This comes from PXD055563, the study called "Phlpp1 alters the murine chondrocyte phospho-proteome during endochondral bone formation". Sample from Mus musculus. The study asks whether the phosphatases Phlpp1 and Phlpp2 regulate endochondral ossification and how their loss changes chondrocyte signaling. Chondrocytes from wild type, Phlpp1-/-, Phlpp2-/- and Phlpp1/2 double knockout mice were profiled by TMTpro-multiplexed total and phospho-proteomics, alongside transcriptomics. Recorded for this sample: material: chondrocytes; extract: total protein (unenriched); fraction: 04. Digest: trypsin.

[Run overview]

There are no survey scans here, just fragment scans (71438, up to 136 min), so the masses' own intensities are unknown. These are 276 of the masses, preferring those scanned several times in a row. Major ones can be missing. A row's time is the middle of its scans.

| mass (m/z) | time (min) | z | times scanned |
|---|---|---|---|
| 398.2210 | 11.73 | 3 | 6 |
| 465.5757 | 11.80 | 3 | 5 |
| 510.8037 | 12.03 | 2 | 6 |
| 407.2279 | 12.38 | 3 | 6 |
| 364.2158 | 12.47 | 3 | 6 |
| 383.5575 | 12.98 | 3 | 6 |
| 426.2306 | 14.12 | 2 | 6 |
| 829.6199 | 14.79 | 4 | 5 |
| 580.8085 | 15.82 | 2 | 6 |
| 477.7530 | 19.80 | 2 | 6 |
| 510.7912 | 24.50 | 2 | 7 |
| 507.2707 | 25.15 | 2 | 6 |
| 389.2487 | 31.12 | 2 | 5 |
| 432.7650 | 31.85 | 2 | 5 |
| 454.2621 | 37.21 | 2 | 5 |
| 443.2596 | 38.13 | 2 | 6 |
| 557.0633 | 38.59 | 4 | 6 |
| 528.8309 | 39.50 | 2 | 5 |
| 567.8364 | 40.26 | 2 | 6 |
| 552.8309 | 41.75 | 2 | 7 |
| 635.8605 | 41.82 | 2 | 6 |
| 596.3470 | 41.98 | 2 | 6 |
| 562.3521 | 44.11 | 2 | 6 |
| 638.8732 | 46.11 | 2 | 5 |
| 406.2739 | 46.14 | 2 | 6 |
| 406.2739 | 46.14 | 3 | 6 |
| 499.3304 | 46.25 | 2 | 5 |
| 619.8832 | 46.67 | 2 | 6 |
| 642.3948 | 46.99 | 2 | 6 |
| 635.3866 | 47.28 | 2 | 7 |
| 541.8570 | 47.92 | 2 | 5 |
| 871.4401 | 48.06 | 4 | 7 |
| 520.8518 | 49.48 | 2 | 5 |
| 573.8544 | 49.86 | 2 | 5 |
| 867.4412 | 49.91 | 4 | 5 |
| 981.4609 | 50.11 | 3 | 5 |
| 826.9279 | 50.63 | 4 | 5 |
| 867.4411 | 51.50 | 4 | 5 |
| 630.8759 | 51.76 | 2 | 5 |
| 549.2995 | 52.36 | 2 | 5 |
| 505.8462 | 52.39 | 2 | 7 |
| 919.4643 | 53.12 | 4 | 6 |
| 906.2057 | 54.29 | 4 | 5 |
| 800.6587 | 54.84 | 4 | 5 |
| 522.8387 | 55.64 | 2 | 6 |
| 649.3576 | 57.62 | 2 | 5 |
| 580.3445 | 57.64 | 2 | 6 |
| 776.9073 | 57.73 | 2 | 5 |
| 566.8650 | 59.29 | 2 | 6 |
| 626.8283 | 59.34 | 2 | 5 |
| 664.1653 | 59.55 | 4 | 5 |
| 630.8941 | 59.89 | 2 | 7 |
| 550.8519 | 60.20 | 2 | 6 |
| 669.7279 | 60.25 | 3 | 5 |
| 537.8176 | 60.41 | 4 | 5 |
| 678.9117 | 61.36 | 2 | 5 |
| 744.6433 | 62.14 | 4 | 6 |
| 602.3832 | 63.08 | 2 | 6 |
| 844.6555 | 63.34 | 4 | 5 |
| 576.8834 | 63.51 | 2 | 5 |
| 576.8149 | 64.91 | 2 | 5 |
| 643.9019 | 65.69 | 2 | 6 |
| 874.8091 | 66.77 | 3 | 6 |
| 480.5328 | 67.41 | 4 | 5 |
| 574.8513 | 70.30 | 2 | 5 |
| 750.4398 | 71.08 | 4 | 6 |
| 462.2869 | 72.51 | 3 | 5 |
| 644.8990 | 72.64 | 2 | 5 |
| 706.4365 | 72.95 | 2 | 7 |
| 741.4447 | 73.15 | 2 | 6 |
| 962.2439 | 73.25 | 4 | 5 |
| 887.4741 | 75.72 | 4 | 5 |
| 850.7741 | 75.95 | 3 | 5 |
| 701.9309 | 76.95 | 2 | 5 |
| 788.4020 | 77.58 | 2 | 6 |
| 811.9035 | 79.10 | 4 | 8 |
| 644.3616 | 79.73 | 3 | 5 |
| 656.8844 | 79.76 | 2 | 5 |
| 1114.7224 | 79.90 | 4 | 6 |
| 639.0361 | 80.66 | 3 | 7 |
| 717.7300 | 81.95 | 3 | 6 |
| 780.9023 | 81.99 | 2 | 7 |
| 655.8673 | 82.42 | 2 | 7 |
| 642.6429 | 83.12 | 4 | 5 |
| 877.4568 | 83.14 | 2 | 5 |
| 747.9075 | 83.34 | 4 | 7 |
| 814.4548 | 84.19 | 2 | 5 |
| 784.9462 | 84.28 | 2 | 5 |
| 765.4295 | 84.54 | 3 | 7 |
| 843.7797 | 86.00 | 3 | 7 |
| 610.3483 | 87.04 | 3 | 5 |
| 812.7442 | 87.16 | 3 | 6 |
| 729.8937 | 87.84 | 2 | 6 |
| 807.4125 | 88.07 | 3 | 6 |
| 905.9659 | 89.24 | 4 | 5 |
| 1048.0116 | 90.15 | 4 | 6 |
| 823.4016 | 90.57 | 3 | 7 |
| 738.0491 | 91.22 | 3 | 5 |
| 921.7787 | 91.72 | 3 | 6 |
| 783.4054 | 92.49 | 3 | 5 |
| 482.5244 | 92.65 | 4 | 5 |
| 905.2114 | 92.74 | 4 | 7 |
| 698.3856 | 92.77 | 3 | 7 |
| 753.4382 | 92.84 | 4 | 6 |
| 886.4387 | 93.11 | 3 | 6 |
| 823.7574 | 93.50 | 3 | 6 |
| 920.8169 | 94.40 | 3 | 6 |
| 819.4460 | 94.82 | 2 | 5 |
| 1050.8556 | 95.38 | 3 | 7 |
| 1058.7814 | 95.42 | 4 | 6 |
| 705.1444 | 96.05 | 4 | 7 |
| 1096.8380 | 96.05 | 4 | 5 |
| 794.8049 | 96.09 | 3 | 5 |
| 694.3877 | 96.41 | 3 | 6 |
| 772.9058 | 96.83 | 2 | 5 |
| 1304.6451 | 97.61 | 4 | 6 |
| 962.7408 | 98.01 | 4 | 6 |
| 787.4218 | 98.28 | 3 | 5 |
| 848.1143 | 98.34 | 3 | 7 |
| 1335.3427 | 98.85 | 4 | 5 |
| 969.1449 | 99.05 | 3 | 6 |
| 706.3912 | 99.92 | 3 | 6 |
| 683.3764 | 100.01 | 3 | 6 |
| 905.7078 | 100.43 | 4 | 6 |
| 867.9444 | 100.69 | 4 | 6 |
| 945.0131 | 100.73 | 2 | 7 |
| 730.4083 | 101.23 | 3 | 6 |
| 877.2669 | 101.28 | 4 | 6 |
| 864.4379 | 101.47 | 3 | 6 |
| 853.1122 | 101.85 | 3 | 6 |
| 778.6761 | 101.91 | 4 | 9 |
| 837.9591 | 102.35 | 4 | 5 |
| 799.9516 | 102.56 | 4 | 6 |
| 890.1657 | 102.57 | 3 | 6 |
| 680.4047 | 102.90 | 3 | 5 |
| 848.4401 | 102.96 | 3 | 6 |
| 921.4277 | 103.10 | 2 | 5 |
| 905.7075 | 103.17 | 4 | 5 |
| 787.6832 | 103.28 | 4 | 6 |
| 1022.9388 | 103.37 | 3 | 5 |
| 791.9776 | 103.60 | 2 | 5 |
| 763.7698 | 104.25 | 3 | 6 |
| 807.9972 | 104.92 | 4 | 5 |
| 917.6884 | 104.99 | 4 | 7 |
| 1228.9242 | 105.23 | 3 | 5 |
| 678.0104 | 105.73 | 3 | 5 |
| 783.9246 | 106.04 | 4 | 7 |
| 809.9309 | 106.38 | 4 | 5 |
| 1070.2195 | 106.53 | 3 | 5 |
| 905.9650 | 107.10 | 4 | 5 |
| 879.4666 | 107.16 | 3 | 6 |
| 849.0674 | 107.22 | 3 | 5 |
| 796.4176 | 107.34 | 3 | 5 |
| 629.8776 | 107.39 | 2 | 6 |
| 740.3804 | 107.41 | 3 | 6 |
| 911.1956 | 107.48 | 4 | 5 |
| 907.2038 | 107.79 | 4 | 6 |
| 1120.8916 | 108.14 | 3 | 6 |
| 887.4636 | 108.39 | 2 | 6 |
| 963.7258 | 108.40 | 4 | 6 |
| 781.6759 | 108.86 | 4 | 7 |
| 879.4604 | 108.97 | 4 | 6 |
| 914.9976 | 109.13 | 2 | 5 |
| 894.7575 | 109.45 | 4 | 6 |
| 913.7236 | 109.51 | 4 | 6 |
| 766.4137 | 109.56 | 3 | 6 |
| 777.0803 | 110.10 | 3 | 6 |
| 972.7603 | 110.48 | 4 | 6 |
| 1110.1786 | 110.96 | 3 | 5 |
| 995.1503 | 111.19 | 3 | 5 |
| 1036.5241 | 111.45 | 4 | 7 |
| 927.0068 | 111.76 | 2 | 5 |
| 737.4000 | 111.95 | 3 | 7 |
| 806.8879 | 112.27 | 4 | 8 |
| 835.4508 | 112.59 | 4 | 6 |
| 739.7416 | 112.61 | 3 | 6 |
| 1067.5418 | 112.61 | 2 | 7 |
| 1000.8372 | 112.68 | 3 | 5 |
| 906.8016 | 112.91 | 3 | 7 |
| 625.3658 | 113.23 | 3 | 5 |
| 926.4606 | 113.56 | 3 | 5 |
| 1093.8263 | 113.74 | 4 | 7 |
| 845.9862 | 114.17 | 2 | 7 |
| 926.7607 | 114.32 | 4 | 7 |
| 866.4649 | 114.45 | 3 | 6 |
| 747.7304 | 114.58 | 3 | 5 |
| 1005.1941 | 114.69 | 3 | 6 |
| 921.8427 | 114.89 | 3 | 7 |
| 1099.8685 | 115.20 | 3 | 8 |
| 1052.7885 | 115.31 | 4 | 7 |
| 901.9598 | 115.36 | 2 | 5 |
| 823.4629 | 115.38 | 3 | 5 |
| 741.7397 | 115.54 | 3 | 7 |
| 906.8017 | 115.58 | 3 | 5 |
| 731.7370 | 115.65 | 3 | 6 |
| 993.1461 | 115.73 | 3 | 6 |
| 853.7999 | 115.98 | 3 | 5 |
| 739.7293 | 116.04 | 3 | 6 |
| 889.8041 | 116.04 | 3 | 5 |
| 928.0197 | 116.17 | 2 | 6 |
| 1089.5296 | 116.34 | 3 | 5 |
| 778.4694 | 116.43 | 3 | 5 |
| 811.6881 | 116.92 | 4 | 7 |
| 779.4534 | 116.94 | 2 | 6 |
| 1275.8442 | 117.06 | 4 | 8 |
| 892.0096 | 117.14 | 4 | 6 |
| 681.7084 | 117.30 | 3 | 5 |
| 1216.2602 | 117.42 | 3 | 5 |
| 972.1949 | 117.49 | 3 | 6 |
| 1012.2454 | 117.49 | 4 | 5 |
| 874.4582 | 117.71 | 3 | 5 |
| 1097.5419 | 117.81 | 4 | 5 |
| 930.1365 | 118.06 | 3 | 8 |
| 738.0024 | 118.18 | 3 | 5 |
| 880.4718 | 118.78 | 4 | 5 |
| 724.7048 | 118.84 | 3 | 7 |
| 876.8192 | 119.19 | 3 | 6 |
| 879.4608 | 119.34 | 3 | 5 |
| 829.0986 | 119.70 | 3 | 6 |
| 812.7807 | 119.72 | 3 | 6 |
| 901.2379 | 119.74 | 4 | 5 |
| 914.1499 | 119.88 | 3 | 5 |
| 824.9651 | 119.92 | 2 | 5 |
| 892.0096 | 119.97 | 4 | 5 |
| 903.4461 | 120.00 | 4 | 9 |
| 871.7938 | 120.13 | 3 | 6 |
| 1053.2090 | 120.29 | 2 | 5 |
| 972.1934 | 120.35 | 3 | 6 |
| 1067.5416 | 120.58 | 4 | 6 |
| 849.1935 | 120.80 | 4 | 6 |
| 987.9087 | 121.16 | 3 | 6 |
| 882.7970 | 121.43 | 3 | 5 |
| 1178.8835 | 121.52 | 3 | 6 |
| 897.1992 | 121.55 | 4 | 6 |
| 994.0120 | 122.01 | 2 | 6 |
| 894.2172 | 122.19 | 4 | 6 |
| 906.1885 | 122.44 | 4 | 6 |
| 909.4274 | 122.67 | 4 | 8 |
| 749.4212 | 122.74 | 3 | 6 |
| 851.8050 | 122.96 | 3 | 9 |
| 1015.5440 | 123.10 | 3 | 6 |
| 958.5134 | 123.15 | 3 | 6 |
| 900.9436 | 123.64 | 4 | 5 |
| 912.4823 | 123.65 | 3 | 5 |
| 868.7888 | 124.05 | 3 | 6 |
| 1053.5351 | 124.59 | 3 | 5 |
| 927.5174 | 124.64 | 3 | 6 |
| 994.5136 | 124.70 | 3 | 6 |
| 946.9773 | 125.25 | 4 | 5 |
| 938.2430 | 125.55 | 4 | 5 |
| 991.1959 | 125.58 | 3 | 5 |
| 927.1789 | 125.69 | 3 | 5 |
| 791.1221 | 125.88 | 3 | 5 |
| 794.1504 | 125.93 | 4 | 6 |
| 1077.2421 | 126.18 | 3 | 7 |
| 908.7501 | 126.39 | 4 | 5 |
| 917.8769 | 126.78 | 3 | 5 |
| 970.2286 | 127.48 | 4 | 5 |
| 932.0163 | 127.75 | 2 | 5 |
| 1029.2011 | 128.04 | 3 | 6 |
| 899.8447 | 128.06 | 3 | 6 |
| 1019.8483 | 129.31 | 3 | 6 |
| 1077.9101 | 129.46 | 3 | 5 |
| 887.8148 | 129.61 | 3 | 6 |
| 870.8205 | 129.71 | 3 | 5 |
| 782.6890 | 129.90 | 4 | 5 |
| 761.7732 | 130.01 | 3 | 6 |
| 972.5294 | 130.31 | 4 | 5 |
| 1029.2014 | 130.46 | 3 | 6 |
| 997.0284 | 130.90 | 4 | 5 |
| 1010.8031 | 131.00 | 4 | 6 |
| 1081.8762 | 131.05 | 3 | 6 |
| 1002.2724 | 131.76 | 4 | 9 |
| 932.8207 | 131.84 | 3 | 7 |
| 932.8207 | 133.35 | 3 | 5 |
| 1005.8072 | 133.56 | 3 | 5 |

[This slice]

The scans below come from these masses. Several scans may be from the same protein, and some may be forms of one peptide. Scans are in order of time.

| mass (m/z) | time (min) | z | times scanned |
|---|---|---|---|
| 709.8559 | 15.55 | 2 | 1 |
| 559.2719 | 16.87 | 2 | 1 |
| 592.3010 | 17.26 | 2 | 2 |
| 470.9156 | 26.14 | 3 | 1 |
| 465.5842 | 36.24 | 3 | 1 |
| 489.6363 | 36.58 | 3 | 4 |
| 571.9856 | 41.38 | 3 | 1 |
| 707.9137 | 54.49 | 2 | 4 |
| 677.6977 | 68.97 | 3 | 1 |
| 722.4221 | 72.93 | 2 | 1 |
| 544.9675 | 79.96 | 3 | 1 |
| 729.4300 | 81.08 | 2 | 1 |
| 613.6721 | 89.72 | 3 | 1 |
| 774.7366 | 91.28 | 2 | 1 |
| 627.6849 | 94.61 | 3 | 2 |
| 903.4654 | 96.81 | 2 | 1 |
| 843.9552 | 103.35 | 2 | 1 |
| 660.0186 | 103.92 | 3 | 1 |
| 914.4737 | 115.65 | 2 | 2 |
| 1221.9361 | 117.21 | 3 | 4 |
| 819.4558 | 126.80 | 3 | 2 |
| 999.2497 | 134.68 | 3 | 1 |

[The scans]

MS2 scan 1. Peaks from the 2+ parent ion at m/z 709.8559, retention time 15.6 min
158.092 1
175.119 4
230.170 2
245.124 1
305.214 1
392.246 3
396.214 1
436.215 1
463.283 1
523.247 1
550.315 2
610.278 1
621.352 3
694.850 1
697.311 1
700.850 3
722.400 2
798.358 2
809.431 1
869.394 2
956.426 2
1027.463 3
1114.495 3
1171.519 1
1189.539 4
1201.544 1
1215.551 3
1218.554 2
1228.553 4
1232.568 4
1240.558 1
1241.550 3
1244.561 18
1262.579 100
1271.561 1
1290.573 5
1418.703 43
Proposed sequence: (tmtpro)-SASATSSSSSSR (almost certain, 99%)
Source protein: Cyclin-dependent kinase 13 (Cdk13, Q69ZA1)
Assigned peaks: {"y1": 175.12, "y4": 436.22, "y5": 523.25, "y6": 610.28, "y7": 697.31, "y8": 798.36, "y9": 869.39, "y10": 956.43, "y11": 1027.46, "b1": 392.25, "b2": 463.28, "b3": 550.32, "b4": 621.35, "b5": 722.40, "b6": 809.43, "y1-NH3": 158.09, "y2-NH3": 245.12, "precursor-H2O(2+)": 700.85, "precursor": 1418.70, "tag ion": 305.21}

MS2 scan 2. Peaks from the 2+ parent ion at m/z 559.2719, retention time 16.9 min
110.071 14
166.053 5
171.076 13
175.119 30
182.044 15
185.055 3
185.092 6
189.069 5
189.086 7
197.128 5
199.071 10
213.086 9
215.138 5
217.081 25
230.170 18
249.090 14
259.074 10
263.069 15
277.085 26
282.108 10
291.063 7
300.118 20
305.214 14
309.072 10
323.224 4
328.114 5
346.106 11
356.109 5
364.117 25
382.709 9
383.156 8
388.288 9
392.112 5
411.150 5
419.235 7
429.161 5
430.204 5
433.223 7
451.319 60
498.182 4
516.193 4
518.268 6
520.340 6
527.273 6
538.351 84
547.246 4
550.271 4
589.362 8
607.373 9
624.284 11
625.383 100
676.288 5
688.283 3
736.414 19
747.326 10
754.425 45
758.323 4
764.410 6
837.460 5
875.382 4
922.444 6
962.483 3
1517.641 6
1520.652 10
Proposed sequence: (ac)-M(ox)SSESSK(tmtpro) (highly likely, 85%)
Source protein: THO complex subunit 5 homolog (Thoc5, Q8BKT7)
Assigned peaks: {"y1": 451.32, "y2": 538.35, "y3": 625.38, "y4": 754.43, "b2": 277.09, "b3": 364.12, "y2-H2O": 520.34, "y3-H2O": 607.37, "y4-H2O": 736.41, "b2-CH4SO": 213.09, "b2-H2O": 259.07, "b3-CH4SO": 300.12, "b3-H2O": 346.11, "b4-CH4SO": 429.16, "b5-CH4SO": 516.19, "a2": 249.09, "precursor-CH4SO(2+)": 527.27, "precursor-H2O(2+)": 550.27, "SE-CO internal": 189.09, "SE-H2O internal": 199.07, "SE internal": 217.08, "tag ion": 305.21}

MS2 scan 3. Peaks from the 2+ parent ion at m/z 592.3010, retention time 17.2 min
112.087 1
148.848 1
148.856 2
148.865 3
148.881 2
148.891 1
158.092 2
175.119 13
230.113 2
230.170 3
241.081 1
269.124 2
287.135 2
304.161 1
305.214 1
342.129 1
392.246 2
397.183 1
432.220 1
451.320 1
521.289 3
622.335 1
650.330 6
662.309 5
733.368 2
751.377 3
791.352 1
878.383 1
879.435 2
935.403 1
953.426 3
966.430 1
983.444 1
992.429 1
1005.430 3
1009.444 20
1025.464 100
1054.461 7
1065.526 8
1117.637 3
Proposed sequence: none found

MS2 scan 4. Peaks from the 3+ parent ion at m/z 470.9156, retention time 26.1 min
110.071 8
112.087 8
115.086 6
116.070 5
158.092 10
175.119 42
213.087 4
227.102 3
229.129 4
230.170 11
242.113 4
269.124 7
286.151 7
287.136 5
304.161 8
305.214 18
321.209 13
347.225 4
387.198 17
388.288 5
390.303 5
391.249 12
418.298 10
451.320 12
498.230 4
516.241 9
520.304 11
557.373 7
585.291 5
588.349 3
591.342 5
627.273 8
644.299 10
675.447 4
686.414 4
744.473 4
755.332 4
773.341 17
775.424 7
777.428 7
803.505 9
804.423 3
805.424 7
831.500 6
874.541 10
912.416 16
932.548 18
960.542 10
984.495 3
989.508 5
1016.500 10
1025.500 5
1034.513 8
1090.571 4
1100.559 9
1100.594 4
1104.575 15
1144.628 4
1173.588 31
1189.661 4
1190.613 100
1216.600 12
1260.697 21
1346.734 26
Proposed sequence: (tmtpro)-LREQEM(ox)ER (almost certain, 99%)
Source protein: Pleckstrin homology-like domain family B member 1 (Phldb1, Q6PDH0) (or a close relative)
Assigned peaks: {"y1": 175.12, "y2": 304.16, "b1": 418.30, "b4": 831.50, "b5": 960.54, "y1-NH3": 158.09, "y2-H2O": 286.15, "y2-NH3": 287.14, "y3-CH4SO": 387.20, "y4-CH4SO": 516.24, "y5-CH4SO": 644.30, "y6-CH4SO": 773.34, "b2-NH3": 557.37, "b3-NH3": 686.41, "a1": 390.30, "a3": 675.45, "a4": 803.51, "a5": 932.55, "imm. R-NH3": 112.09, "tag ion": 305.21}

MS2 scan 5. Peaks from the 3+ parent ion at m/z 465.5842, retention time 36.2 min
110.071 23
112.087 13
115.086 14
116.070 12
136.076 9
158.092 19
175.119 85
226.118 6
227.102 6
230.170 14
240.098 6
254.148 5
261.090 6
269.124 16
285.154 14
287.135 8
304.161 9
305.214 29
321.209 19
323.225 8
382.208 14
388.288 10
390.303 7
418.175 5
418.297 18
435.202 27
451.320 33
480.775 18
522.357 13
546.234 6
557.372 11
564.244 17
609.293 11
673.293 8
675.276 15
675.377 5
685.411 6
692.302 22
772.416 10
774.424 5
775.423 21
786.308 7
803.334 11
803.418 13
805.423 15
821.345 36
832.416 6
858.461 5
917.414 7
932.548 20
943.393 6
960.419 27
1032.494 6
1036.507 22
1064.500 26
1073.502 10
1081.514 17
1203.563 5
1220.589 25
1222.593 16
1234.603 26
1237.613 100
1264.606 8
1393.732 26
Compared with scan 4, this peptide measures about 15.99 Da lighter. Recurring here: scan 4's b1, y1 and y2.
Proposed sequence: (tmtpro)-LREQEMER (almost certain, 99%)
Source protein: Pleckstrin homology-like domain family B member 1 (Phldb1, Q6PDH0) (or a close relative)
Assigned peaks: {"y1": 175.12, "y2": 304.16, "y3": 435.20, "y4": 564.24, "y5": 692.30, "y6": 821.35, "b1": 418.30, "b5(2+)": 480.78, "y1-NH3": 158.09, "y2-NH3": 287.14, "y3-NH3": 418.18, "y4-H2O": 546.23, "y5-NH3": 675.28, "y6-H2O": 803.33, "y7-NH3": 960.42, "b2-NH3": 557.37, "a1": 390.30, "imm. R-NH3": 112.09, "tag ion": 305.21}

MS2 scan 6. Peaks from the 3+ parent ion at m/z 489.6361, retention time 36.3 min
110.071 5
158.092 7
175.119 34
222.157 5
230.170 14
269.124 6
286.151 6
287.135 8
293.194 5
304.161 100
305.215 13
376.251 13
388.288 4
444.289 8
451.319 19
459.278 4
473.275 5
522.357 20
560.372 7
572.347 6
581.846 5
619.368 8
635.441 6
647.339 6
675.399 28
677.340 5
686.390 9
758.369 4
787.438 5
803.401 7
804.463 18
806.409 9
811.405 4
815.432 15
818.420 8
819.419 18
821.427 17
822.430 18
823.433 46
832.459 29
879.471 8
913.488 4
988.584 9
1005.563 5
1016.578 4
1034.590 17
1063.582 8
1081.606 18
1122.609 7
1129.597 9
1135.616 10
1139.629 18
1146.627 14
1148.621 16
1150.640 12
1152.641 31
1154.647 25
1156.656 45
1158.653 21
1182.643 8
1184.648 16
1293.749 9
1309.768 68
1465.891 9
Proposed sequence: (tmtpro)-RQNEIAK(tmtpro) (highly likely, 90%)
Source protein: Structural maintenance of chromosomes protein 1A (Smc1a, Q9CU62)
Assigned peaks: {"y1": 451.32, "y2": 522.36, "y3": 635.44, "b4": 832.46, "b5(2+)": 473.28, "b6": 1016.58, "b2-NH3": 572.35, "b3-NH3": 686.39, "b4-NH3": 815.43, "a4": 804.46, "a6": 988.58, "tag ion": 305.22}

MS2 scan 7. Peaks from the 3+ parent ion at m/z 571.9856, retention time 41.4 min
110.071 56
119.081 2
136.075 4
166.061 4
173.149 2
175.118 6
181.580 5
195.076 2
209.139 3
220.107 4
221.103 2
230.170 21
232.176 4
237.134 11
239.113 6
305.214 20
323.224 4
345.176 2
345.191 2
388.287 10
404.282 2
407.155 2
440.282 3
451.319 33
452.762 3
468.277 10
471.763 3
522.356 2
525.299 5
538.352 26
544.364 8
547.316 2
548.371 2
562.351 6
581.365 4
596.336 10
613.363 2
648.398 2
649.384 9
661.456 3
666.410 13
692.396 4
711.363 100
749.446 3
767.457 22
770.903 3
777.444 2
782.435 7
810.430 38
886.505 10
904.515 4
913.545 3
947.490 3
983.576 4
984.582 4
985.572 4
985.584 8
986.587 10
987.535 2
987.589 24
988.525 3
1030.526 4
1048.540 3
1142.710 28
Proposed sequence: (tmtpro)-YGADVHTQSK(tmtpro) (almost certain, 99%)
Source protein: GA-binding protein subunit beta-1 (Gabpb1, Q00420)
Assigned peaks: {"y1": 451.32, "y2": 538.35, "y3": 666.41, "y4": 767.46, "y5": 904.52, "y5(2+)": 452.76, "b1": 468.28, "b2": 525.30, "b3": 596.34, "b4": 711.36, "b5": 810.43, "b6": 947.49, "b7": 1048.54, "y3-H2O": 648.40, "y3-NH3": 649.38, "y4-H2O": 749.45, "y5-H2O": 886.51, "y6-H2O": 985.57, "b7-H2O": 1030.53, "a1": 440.28, "a5": 782.44, "VH-CO internal": 209.14, "HT-H2O internal": 221.10, "VH internal": 237.13, "HT internal": 239.11, "imm. H": 110.07, "imm. Y": 136.08, "tag ion": 305.21}

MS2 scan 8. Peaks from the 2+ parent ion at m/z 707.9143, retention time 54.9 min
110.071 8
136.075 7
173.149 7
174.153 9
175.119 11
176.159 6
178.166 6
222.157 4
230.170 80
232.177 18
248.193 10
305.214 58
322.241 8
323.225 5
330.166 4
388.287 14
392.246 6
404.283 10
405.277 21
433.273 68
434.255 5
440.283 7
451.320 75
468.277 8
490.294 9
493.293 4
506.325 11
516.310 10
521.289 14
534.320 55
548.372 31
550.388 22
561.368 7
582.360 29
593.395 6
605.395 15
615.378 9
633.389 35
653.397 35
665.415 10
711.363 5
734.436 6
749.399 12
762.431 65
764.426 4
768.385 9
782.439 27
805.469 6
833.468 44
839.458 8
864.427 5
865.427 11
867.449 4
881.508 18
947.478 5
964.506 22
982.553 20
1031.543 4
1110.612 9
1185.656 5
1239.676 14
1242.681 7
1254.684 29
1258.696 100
Proposed sequence: (tmtpro)-QTVEAMK(tmtpro) (almost certain, 99%)
Source protein: Inter-alpha-trypsin inhibitor heavy chain H2 (Itih2, Q61703)
Assigned peaks: {"y1": 451.32, "y2": 582.36, "y3": 653.40, "y4": 782.44, "y5": 881.51, "y6": 982.55, "b1": 433.27, "b2": 534.32, "b3": 633.39, "b4": 762.43, "b5": 833.47, "b6": 964.51, "y4-H2O": 764.43, "b2-H2O": 516.31, "b3-H2O": 615.38, "b6-NH3": 947.48, "a1": 405.28, "a2": 506.33, "a3": 605.40, "a4": 734.44, "a5": 805.47, "TVE internal": 330.17, "tag ion": 305.21}

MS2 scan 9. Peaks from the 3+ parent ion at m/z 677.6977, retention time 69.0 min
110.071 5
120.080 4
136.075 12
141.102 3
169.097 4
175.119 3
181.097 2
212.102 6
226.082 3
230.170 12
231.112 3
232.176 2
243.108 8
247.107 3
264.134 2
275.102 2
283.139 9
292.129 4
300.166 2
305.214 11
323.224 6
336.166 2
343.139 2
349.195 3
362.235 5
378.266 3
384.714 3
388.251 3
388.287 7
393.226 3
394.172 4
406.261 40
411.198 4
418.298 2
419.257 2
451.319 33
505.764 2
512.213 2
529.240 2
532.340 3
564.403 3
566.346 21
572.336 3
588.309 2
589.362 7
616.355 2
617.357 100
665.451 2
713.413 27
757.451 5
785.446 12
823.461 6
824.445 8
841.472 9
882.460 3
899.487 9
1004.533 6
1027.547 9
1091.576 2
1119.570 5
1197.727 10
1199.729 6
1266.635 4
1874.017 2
Proposed sequence: (tmtpro)-TPNPANQYQFDK(tmtpro) (almost certain, 99%)
Source protein: THO complex subunit 5 homolog (Thoc5, Q8BKT7)
Assigned peaks: {"y1": 451.32, "y2": 566.35, "y3": 713.41, "y4": 841.47, "y5": 1004.53, "b1": 406.26, "b3": 617.36, "b5": 785.45, "b6": 899.49, "b7": 1027.55, "y4-H2O": 823.46, "y4-NH3": 824.45, "b6-NH3": 882.46, "a1": 378.27, "a3": 589.36, "a5": 757.45, "PA-CO internal": 141.10, "PA internal": 169.10, "PN internal": 212.10, "NQ internal": 243.11, "QY-CO internal": 264.13, "NPA internal": 283.14, "QY internal": 292.13, "PANQ internal": 411.20, "imm. F": 120.08, "imm. Y": 136.08, "tag ion": 305.21}

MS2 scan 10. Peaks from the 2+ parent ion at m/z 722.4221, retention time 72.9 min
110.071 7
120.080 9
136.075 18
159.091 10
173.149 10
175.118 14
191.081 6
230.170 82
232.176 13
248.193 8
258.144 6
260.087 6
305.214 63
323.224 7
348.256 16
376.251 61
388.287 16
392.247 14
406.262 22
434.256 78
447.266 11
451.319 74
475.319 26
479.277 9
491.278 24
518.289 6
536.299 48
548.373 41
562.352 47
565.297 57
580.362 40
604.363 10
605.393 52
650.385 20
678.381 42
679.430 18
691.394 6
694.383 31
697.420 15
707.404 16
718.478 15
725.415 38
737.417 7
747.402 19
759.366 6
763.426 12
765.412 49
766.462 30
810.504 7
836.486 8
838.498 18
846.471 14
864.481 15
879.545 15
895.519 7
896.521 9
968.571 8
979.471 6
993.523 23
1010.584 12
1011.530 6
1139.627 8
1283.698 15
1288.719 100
Proposed sequence: (tmtpro)-EMLSVEK(tmtpro) (almost certain, 99%)
Source protein: Structural maintenance of chromosomes protein 1A (Smc1a, Q9CU62)
Assigned peaks: {"y1": 451.32, "y2": 580.36, "y3": 679.43, "y4": 766.46, "y5": 879.55, "y6": 1010.58, "b1": 434.26, "b2": 565.30, "b3": 678.38, "b4": 765.41, "b5": 864.48, "b6": 993.52, "y2-H2O": 562.35, "b4-H2O": 747.40, "b5-H2O": 846.47, "a1": 406.26, "a3": 650.39, "a4": 737.42, "a5": 836.49, "tag ion": 305.21}
Probable second peptide in the scan: (tmtpro)-AVSYLGPK(tmtpro), 2+, precursor 721.95. Ions: b2 475.32, y2 548.37, y3 605.39, y4 718.48, b4 725.42, b5 838.50, b6 895.52, y6 968.57

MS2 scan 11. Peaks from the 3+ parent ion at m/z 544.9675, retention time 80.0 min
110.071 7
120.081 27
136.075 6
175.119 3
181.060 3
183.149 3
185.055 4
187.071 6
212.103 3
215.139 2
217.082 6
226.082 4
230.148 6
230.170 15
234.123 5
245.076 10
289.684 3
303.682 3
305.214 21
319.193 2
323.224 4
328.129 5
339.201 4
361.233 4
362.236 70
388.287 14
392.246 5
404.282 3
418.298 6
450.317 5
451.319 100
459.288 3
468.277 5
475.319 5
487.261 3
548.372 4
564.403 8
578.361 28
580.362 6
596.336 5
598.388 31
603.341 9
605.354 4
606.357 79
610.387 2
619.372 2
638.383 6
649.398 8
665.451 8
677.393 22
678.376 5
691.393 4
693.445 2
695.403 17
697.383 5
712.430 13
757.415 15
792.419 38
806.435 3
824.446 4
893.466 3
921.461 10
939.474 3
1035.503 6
Proposed sequence: (tmtpro)-GPFADENFK(tmtpro) (almost certain, 99%)
Source protein: Peptidyl-prolyl cis-trans isomerase H (Ppih, Q9D868)
Assigned peaks: {"y1": 451.32, "y2": 598.39, "y3": 712.43, "b1": 362.24, "b2": 459.29, "b3": 606.36, "b4": 677.39, "b5": 792.42, "b6": 921.46, "b7": 1035.50, "y3-NH3": 695.40, "y4-NH3": 824.45, "y5-NH3": 939.47, "a3": 578.36, "a4": 649.40, "a6": 893.47, "AD internal": 187.07, "DE-CO internal": 217.08, "DE internal": 245.08, "imm. F": 120.08, "tag ion": 305.21}

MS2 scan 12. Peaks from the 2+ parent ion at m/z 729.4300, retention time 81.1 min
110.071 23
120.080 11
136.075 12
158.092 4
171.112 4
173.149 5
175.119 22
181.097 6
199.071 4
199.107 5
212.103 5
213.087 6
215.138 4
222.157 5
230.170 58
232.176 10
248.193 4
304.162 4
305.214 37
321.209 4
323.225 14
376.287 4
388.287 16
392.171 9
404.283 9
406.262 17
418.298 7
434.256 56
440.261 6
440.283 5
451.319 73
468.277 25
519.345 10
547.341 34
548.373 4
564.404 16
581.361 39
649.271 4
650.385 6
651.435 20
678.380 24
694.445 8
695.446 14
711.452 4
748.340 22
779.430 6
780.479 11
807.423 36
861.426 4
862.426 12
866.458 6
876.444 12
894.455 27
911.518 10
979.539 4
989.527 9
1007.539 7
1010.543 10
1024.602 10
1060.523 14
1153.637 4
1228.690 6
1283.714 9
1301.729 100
Proposed sequence: (tmtpro)-EIMESIK(tmtpro) (about even, 60%); else (tmtpro)-ELMESIK(tmtpro) (about even, 40%)
Leucine and isoleucine cannot be told apart here.
Source protein: Structural maintenance of chromosomes protein 1A (Smc1a, Q9CU62) (or a close relative)
Assigned peaks (first sequence): {"y1": 451.32, "y2": 564.40, "y3": 651.44, "y4": 780.48, "y5": 911.52, "y6": 1024.60, "b1": 434.26, "b2": 547.34, "b3": 678.38, "b4": 807.42, "b5": 894.46, "b6": 1007.54, "b5-H2O": 876.44, "b6-H2O": 989.53, "a1": 406.26, "a2": 519.35, "a3": 650.39, "a4": 779.43, "a5": 866.46, "a6": 979.54, "tag ion": 305.21}
Probable second peptide in the scan: (tmtpro)-YLIGSGDNPTIVQEGC(cam)R, 3+, precursor 728.37. Ions: y1 175.12, y3 392.17, b2 581.36, y5 649.27, b3 694.45, y6 748.34, y7 861.43, b7 1010.54

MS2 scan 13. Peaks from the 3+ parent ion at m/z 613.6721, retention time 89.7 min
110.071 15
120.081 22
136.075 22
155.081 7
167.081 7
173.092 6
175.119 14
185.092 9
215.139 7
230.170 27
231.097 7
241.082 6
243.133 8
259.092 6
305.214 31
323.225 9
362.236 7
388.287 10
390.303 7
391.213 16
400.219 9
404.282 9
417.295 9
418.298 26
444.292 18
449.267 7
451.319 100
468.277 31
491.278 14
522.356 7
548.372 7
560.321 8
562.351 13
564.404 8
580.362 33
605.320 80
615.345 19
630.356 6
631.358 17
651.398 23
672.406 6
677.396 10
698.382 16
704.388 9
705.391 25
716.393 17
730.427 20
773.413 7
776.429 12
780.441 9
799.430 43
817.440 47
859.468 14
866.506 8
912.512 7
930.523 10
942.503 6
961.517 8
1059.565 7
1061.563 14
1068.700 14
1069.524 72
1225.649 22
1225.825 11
Proposed sequence: (tmtpro)-YFTTLEEAEK(tmtpro) (almost certain, 99%)
Source protein: Sodium-independent sulfate anion transporter (Slc26a11, Q80ZD3)
Assigned peaks: {"y1": 451.32, "y2": 580.36, "y3": 651.40, "y4": 780.44, "b1": 468.28, "b2": 615.35, "b3": 716.39, "b4": 817.44, "b5": 930.52, "b6": 1059.57, "y2-H2O": 562.35, "b3-H2O": 698.38, "b4-H2O": 799.43, "b5-H2O": 912.51, "imm. F": 120.08, "imm. Y": 136.08, "tag ion": 305.21}
Probable second peptide in the scan: (tmtpro)-GENVATTEVADVLGR, 3+, precursor 612.33. Ions: y1 175.12, y4 444.29, b2 491.28, b3 605.32, y6 630.36, b4 704.39

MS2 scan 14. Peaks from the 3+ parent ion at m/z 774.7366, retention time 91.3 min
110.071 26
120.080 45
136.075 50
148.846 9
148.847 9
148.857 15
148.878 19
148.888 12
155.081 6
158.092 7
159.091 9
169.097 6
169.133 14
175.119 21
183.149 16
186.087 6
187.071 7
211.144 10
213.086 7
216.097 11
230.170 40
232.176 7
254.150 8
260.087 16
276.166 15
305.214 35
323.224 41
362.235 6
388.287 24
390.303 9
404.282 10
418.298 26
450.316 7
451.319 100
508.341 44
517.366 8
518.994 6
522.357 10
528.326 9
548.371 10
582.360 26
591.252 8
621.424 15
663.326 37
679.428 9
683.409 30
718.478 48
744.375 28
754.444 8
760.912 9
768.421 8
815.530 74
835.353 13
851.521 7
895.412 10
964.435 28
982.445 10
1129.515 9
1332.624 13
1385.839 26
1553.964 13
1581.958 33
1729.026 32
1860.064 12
Proposed sequence: (tmtpro)-QDDMTSFYNTPPLGK(tmtpro) (almost certain, 99%)
Source protein: Phosphorylase b kinase regulatory subunit beta (Phkb, Q7TSH2)
Assigned peaks: {"y1": 451.32, "y2": 508.34, "y3": 621.42, "y4": 718.48, "y5": 815.53, "b3": 663.33, "b5": 895.41, "b6": 982.45, "b7": 1129.52, "b6-H2O": 964.44, "imm. F": 120.08, "imm. Y": 136.08, "tag ion": 305.21}

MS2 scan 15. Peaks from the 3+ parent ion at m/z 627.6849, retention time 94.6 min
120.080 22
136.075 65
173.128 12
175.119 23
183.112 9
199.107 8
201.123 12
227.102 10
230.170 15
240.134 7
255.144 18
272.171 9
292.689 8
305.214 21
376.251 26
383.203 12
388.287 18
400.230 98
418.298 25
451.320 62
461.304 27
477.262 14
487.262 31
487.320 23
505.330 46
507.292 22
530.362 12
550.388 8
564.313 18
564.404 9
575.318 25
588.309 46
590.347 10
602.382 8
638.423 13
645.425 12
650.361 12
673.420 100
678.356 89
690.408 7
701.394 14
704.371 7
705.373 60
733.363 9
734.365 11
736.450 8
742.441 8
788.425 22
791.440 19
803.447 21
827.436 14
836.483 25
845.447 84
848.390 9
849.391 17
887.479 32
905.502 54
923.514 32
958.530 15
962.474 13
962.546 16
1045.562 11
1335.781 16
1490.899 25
Proposed sequence: (tmtpro)-LSPAYSLGSLTGASPR (almost certain, 99%)
Source protein: Pleckstrin homology-like domain family B member 1 (Phldb1, Q6PDH0)
Assigned peaks: {"y1": 175.12, "y2": 272.17, "y5": 487.26, "y6": 588.31, "y7": 701.39, "y8": 788.43, "y9": 845.45, "y10": 958.53, "y11": 1045.56, "b1": 418.30, "b2": 505.33, "b3": 602.38, "b4": 673.42, "b5": 836.48, "b6": 923.51, "y2-NH3": 255.14, "y9-H2O": 827.44, "b2-H2O": 487.32, "b6-H2O": 905.50, "a4": 645.43, "SL-CO internal": 173.13, "SL-H2O internal": 183.11, "SL internal": 201.12, "imm. Y": 136.08, "tag ion": 305.21}
Probable second peptide in the scan: (tmtpro)-AMGNLQIDFADPQR, 3+, precursor 627.33. Ions: y3 400.23, b2 507.29, b3 564.31, b4 678.36, y6 733.36, b5 791.44, y7 848.39

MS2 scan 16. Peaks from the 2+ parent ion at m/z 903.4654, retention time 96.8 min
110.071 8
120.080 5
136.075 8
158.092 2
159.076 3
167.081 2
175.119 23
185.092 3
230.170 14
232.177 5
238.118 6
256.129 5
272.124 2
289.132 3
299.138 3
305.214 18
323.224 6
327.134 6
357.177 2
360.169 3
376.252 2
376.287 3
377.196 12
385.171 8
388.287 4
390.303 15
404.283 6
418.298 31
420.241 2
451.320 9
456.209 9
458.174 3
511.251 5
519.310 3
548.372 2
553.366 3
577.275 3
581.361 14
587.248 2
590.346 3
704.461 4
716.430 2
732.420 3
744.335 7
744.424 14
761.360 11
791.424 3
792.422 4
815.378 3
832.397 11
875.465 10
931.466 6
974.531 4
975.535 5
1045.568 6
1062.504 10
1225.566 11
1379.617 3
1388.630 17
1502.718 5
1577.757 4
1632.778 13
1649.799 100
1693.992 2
Proposed sequence: (tmtpro)-LYYMVAPSAEAMR (almost certain, 99%)
Source protein: Pleckstrin homology-like domain family B member 1 (Phldb1, Q6PDH0)
Assigned peaks: {"y1": 175.12, "y3": 377.20, "y5": 577.28, "y7": 761.36, "y8": 832.40, "y9": 931.47, "y10": 1062.50, "y11": 1225.57, "y12": 1388.63, "b1": 418.30, "b2": 581.36, "b3": 744.42, "b4": 875.47, "b5": 974.53, "b6": 1045.57, "y1-NH3": 158.09, "y2-NH3": 289.13, "y3-NH3": 360.17, "y7-NH3": 744.34, "y8-NH3": 815.38, "a1": 390.30, "a2": 553.37, "a3": 716.43, "SA internal": 159.08, "PS-H2O internal": 167.08, "PS internal": 185.09, "APS-H2O internal": 238.12, "APS internal": 256.13, "AEA internal": 272.12, "YY-CO internal": 299.14, "YY internal": 327.13, "PSAE internal": 385.17, "PSAEA internal": 456.21, "YYM internal": 458.17, "PSAEAM internal": 587.25, "imm. Y": 136.08, "tag ion": 305.21, "b5 isotope": 975.54}

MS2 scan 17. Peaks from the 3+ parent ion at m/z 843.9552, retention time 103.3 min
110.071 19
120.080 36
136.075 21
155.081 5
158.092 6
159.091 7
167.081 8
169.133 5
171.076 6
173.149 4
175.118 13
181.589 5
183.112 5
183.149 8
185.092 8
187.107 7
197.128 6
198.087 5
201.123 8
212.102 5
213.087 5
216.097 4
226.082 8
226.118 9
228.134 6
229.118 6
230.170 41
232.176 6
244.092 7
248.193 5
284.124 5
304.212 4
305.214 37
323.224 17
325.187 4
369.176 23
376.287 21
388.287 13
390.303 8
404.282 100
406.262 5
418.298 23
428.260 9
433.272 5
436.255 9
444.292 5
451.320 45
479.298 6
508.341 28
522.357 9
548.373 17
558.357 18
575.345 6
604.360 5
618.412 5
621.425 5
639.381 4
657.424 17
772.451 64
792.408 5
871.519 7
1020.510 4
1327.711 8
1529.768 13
Proposed sequence: not identified

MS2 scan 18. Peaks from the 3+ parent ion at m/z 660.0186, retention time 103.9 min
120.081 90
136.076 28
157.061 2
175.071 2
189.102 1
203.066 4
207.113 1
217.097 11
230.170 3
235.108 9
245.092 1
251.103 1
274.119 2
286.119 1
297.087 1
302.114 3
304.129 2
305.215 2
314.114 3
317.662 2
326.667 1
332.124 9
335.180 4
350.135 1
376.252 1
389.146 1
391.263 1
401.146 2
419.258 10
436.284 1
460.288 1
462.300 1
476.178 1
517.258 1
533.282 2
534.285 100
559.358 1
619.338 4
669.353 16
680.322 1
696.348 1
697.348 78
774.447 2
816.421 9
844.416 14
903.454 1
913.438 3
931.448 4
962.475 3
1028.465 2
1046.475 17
Proposed sequence: (tmtpro)-AQDLDDLENTVATLR (highly likely, 90%)
Source protein: Leucine zipper transcription factor-like protein 1 (Lztfl1, Q9JHQ5)
Assigned peaks: {"y4": 460.29, "y5": 559.36, "y7": 774.45, "b1": 376.25, "b3": 619.34, "b6": 962.48, "tag ion": 305.22}

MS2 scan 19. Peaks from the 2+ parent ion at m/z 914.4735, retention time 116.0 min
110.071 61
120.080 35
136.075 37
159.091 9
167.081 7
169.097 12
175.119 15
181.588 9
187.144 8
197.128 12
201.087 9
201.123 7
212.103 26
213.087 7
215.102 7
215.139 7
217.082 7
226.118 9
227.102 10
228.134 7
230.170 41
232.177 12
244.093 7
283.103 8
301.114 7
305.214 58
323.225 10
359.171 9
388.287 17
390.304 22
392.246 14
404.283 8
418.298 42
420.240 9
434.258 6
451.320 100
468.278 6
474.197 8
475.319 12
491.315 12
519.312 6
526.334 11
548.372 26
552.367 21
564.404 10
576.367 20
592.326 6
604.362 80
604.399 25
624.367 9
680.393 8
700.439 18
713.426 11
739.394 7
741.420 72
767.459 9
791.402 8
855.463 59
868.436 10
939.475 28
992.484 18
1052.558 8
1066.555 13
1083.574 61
Proposed sequence: unknown

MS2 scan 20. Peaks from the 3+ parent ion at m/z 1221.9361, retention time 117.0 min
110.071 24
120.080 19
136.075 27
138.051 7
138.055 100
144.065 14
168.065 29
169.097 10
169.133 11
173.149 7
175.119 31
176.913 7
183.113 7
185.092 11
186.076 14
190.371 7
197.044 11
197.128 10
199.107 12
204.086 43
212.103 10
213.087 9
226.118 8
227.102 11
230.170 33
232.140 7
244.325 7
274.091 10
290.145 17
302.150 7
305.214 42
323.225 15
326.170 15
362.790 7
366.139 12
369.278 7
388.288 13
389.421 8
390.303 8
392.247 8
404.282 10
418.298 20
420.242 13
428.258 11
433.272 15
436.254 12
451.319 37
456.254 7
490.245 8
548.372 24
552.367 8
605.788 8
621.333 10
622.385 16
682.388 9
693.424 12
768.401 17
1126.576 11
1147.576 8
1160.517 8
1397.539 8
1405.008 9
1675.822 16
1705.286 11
Proposed sequence: unknown

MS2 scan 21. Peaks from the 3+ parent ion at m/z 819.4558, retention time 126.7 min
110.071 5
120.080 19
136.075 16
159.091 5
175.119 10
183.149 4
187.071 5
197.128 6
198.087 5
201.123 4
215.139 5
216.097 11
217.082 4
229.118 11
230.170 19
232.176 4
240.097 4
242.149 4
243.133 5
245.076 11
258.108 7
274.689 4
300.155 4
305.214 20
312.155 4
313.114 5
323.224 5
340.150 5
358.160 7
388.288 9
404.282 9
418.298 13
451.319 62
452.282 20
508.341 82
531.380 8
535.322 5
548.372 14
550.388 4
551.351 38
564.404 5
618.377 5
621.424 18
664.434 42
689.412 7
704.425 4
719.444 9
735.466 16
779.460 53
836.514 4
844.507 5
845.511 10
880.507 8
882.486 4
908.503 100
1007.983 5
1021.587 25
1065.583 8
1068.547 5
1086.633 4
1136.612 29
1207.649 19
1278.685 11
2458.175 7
Proposed sequence: (tmtpro)-FVLDEIDAALDNTNIGK(tmtpro) (almost certain, 99%)
Source protein: Structural maintenance of chromosomes protein 1A (Smc1a, Q9CU62)
Assigned peaks: {"y1": 451.32, "y2": 508.34, "y3": 621.42, "y4": 735.47, "y5": 836.51, "y7": 1065.58, "b1": 452.28, "b2": 551.35, "b3": 664.43, "b4": 779.46, "b5": 908.50, "b6": 1021.59, "b7": 1136.61, "b8": 1207.65, "b9": 1278.69, "a5": 880.51, "DA internal": 187.07, "NT-H2O internal": 198.09, "LD-CO internal": 201.12, "EI-CO internal": 215.14, "NT internal": 216.10, "DE-CO internal": 217.08, "LD internal": 229.12, "EI internal": 243.13, "DE internal": 245.08, "DAA internal": 258.11, "IDA internal": 300.16, "LDE-H2O internal": 340.15, "LDE internal": 358.16, "imm. F": 120.08, "tag ion": 305.21}

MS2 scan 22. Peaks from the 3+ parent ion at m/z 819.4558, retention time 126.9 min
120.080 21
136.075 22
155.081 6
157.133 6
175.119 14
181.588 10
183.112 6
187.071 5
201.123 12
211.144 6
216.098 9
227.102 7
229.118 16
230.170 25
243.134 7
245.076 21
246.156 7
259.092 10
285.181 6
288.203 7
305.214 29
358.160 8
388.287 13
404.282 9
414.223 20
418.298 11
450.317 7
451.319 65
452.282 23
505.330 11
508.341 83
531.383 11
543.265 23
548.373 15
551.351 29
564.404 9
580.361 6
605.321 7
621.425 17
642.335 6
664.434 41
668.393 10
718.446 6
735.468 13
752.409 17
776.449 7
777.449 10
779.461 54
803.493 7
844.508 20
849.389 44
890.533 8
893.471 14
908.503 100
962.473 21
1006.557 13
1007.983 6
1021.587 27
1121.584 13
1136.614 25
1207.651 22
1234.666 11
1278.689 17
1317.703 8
Same precursor as scan 21 and at about the same time. The peaks in common include that scan's b6, b7, b8, b9, y1, y2, y3 and y4.
Proposed sequence: (tmtpro)-FVLDEIDAALDNTNIGK(tmtpro) (almost certain, 99%)
Source protein: Structural maintenance of chromosomes protein 1A (Smc1a, Q9CU62)
Assigned peaks: {"y1": 451.32, "y2": 508.34, "y3": 621.43, "y4": 735.47, "b1": 452.28, "b2": 551.35, "b3": 664.43, "b4": 779.46, "b5": 908.50, "b6": 1021.59, "b7": 1136.61, "b8": 1207.65, "b9": 1278.69, "y4-NH3": 718.45, "DA internal": 187.07, "LD-CO internal": 201.12, "NT internal": 216.10, "LD internal": 229.12, "EI internal": 243.13, "DE internal": 245.08, "LDE internal": 358.16, "imm. F": 120.08, "tag ion": 305.21}

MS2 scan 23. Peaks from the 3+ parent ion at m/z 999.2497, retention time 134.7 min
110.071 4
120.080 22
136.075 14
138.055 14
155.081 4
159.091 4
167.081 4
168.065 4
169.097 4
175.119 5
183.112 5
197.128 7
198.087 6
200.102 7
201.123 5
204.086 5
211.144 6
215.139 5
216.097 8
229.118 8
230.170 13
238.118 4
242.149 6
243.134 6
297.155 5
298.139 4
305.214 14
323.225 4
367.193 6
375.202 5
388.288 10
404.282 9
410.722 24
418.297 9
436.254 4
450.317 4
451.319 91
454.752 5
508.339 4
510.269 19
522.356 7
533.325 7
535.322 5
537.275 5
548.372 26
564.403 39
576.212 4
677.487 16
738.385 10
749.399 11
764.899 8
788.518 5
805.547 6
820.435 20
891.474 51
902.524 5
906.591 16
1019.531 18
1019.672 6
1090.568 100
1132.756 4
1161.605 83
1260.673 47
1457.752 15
Proposed sequence: (tmtpro)-VETDAAQAAVQSAFAVLLTQLIK(tmtpro) (almost certain, 99%)
Source protein: Cyclin-dependent kinase 13 (Cdk13, Q69ZA1)
Assigned peaks: {"y1": 451.32, "y2": 564.40, "y3": 677.49, "y4": 805.55, "y5": 906.59, "y6": 1019.67, "y7": 1132.76, "b1": 404.28, "b2": 533.33, "b4": 749.40, "b5": 820.44, "b6": 891.47, "b7": 1019.53, "b8": 1090.57, "b9": 1161.61, "b10": 1260.67, "y4-NH3": 788.52, "b12-H2O": 1457.75, "LT-H2O internal": 197.13, "QS-H2O internal": 198.09, "AQ internal": 200.10, "LT internal": 215.14, "QS internal": 216.10, "QL internal": 242.15, "imm. F": 120.08, "tag ion": 305.21}

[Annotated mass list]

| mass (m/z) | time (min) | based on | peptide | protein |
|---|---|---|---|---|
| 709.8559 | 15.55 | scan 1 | (tmtpro)-SASATSSSSSSR | Cdk13 |
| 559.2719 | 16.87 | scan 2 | (ac)-M(ox)SSESSK(tmtpro) | Thoc5 |
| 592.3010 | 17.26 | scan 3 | unknown | - |
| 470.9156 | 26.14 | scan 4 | (tmtpro)-LREQEM(ox)ER | Phldb1 (or a close relative) |
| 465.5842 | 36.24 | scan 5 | (tmtpro)-LREQEMER | Phldb1 (or a close relative) |
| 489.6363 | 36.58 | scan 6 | (tmtpro)-RQNEIAK(tmtpro) | Smc1a |
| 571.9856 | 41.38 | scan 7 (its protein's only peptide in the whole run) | (tmtpro)-YGADVHTQSK(tmtpro) | Gabpb1 (rests on one peptide) |
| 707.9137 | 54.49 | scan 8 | (tmtpro)-QTVEAMK(tmtpro) | Itih2 |
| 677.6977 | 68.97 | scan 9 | (tmtpro)-TPNPANQYQFDK(tmtpro) | Thoc5 |
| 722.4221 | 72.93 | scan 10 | (tmtpro)-EMLSVEK(tmtpro) | Smc1a |
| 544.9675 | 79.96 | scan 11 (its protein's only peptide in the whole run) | (tmtpro)-GPFADENFK(tmtpro) | Ppih (rests on one peptide) |
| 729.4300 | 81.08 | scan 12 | (tmtpro)-EIMESIK(tmtpro) (I or L uncertain) | Smc1a (or a close relative) |
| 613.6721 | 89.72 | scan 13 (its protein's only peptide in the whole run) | (tmtpro)-YFTTLEEAEK(tmtpro) | Slc26a11 (rests on one peptide) |
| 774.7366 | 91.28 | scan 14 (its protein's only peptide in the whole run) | (tmtpro)-QDDMTSFYNTPPLGK(tmtpro) | Phkb (rests on one peptide) |
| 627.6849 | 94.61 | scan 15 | (tmtpro)-LSPAYSLGSLTGASPR | Phldb1 |
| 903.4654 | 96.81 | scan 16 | (tmtpro)-LYYMVAPSAEAMR | Phldb1 |
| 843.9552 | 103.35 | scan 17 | unknown | - |
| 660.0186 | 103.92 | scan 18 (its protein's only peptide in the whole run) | (tmtpro)-AQDLDDLENTVATLR | Lztfl1 (rests on one peptide) |
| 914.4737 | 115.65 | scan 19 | unknown | - |
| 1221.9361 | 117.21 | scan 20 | unknown | - |
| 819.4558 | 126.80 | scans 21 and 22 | (tmtpro)-FVLDEIDAALDNTNIGK(tmtpro) | Smc1a |
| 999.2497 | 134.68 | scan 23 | (tmtpro)-VETDAAQAAVQSAFAVLLTQLIK(tmtpro) | Cdk13 |

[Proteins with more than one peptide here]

- Scans 1 and 23: 2 peptides of Cyclin-dependent kinase 13 (Cdk13, Q69ZA1). These scans cover residues 260-271 and 1169-1191 of its 1511 residues.
- Scans 2 and 9: 2 peptides of THO complex subunit 5 homolog (Thoc5, Q8BKT7). These scans cover residues 1-7 and 413-424 of its 683 residues.
- Scans 4, 5, 15 and 16: 3 peptides of Pleckstrin homology-like domain family B member 1 (Phldb1, Q6PDH0). These scans cover residues 540-555, 603-610 and 1341-1353 of its 1371 residues. 1 of the peptides could also come from a close relative.
- Scans 6, 10, 12, 21 and 22: 4 peptides of Structural maintenance of chromosomes protein 1A (Smc1a, Q9CU62). These scans cover residues 339-345, 502-508, 799-805 and 1153-1169 of its 1233 residues. 1 of the peptides could also come from a close relative.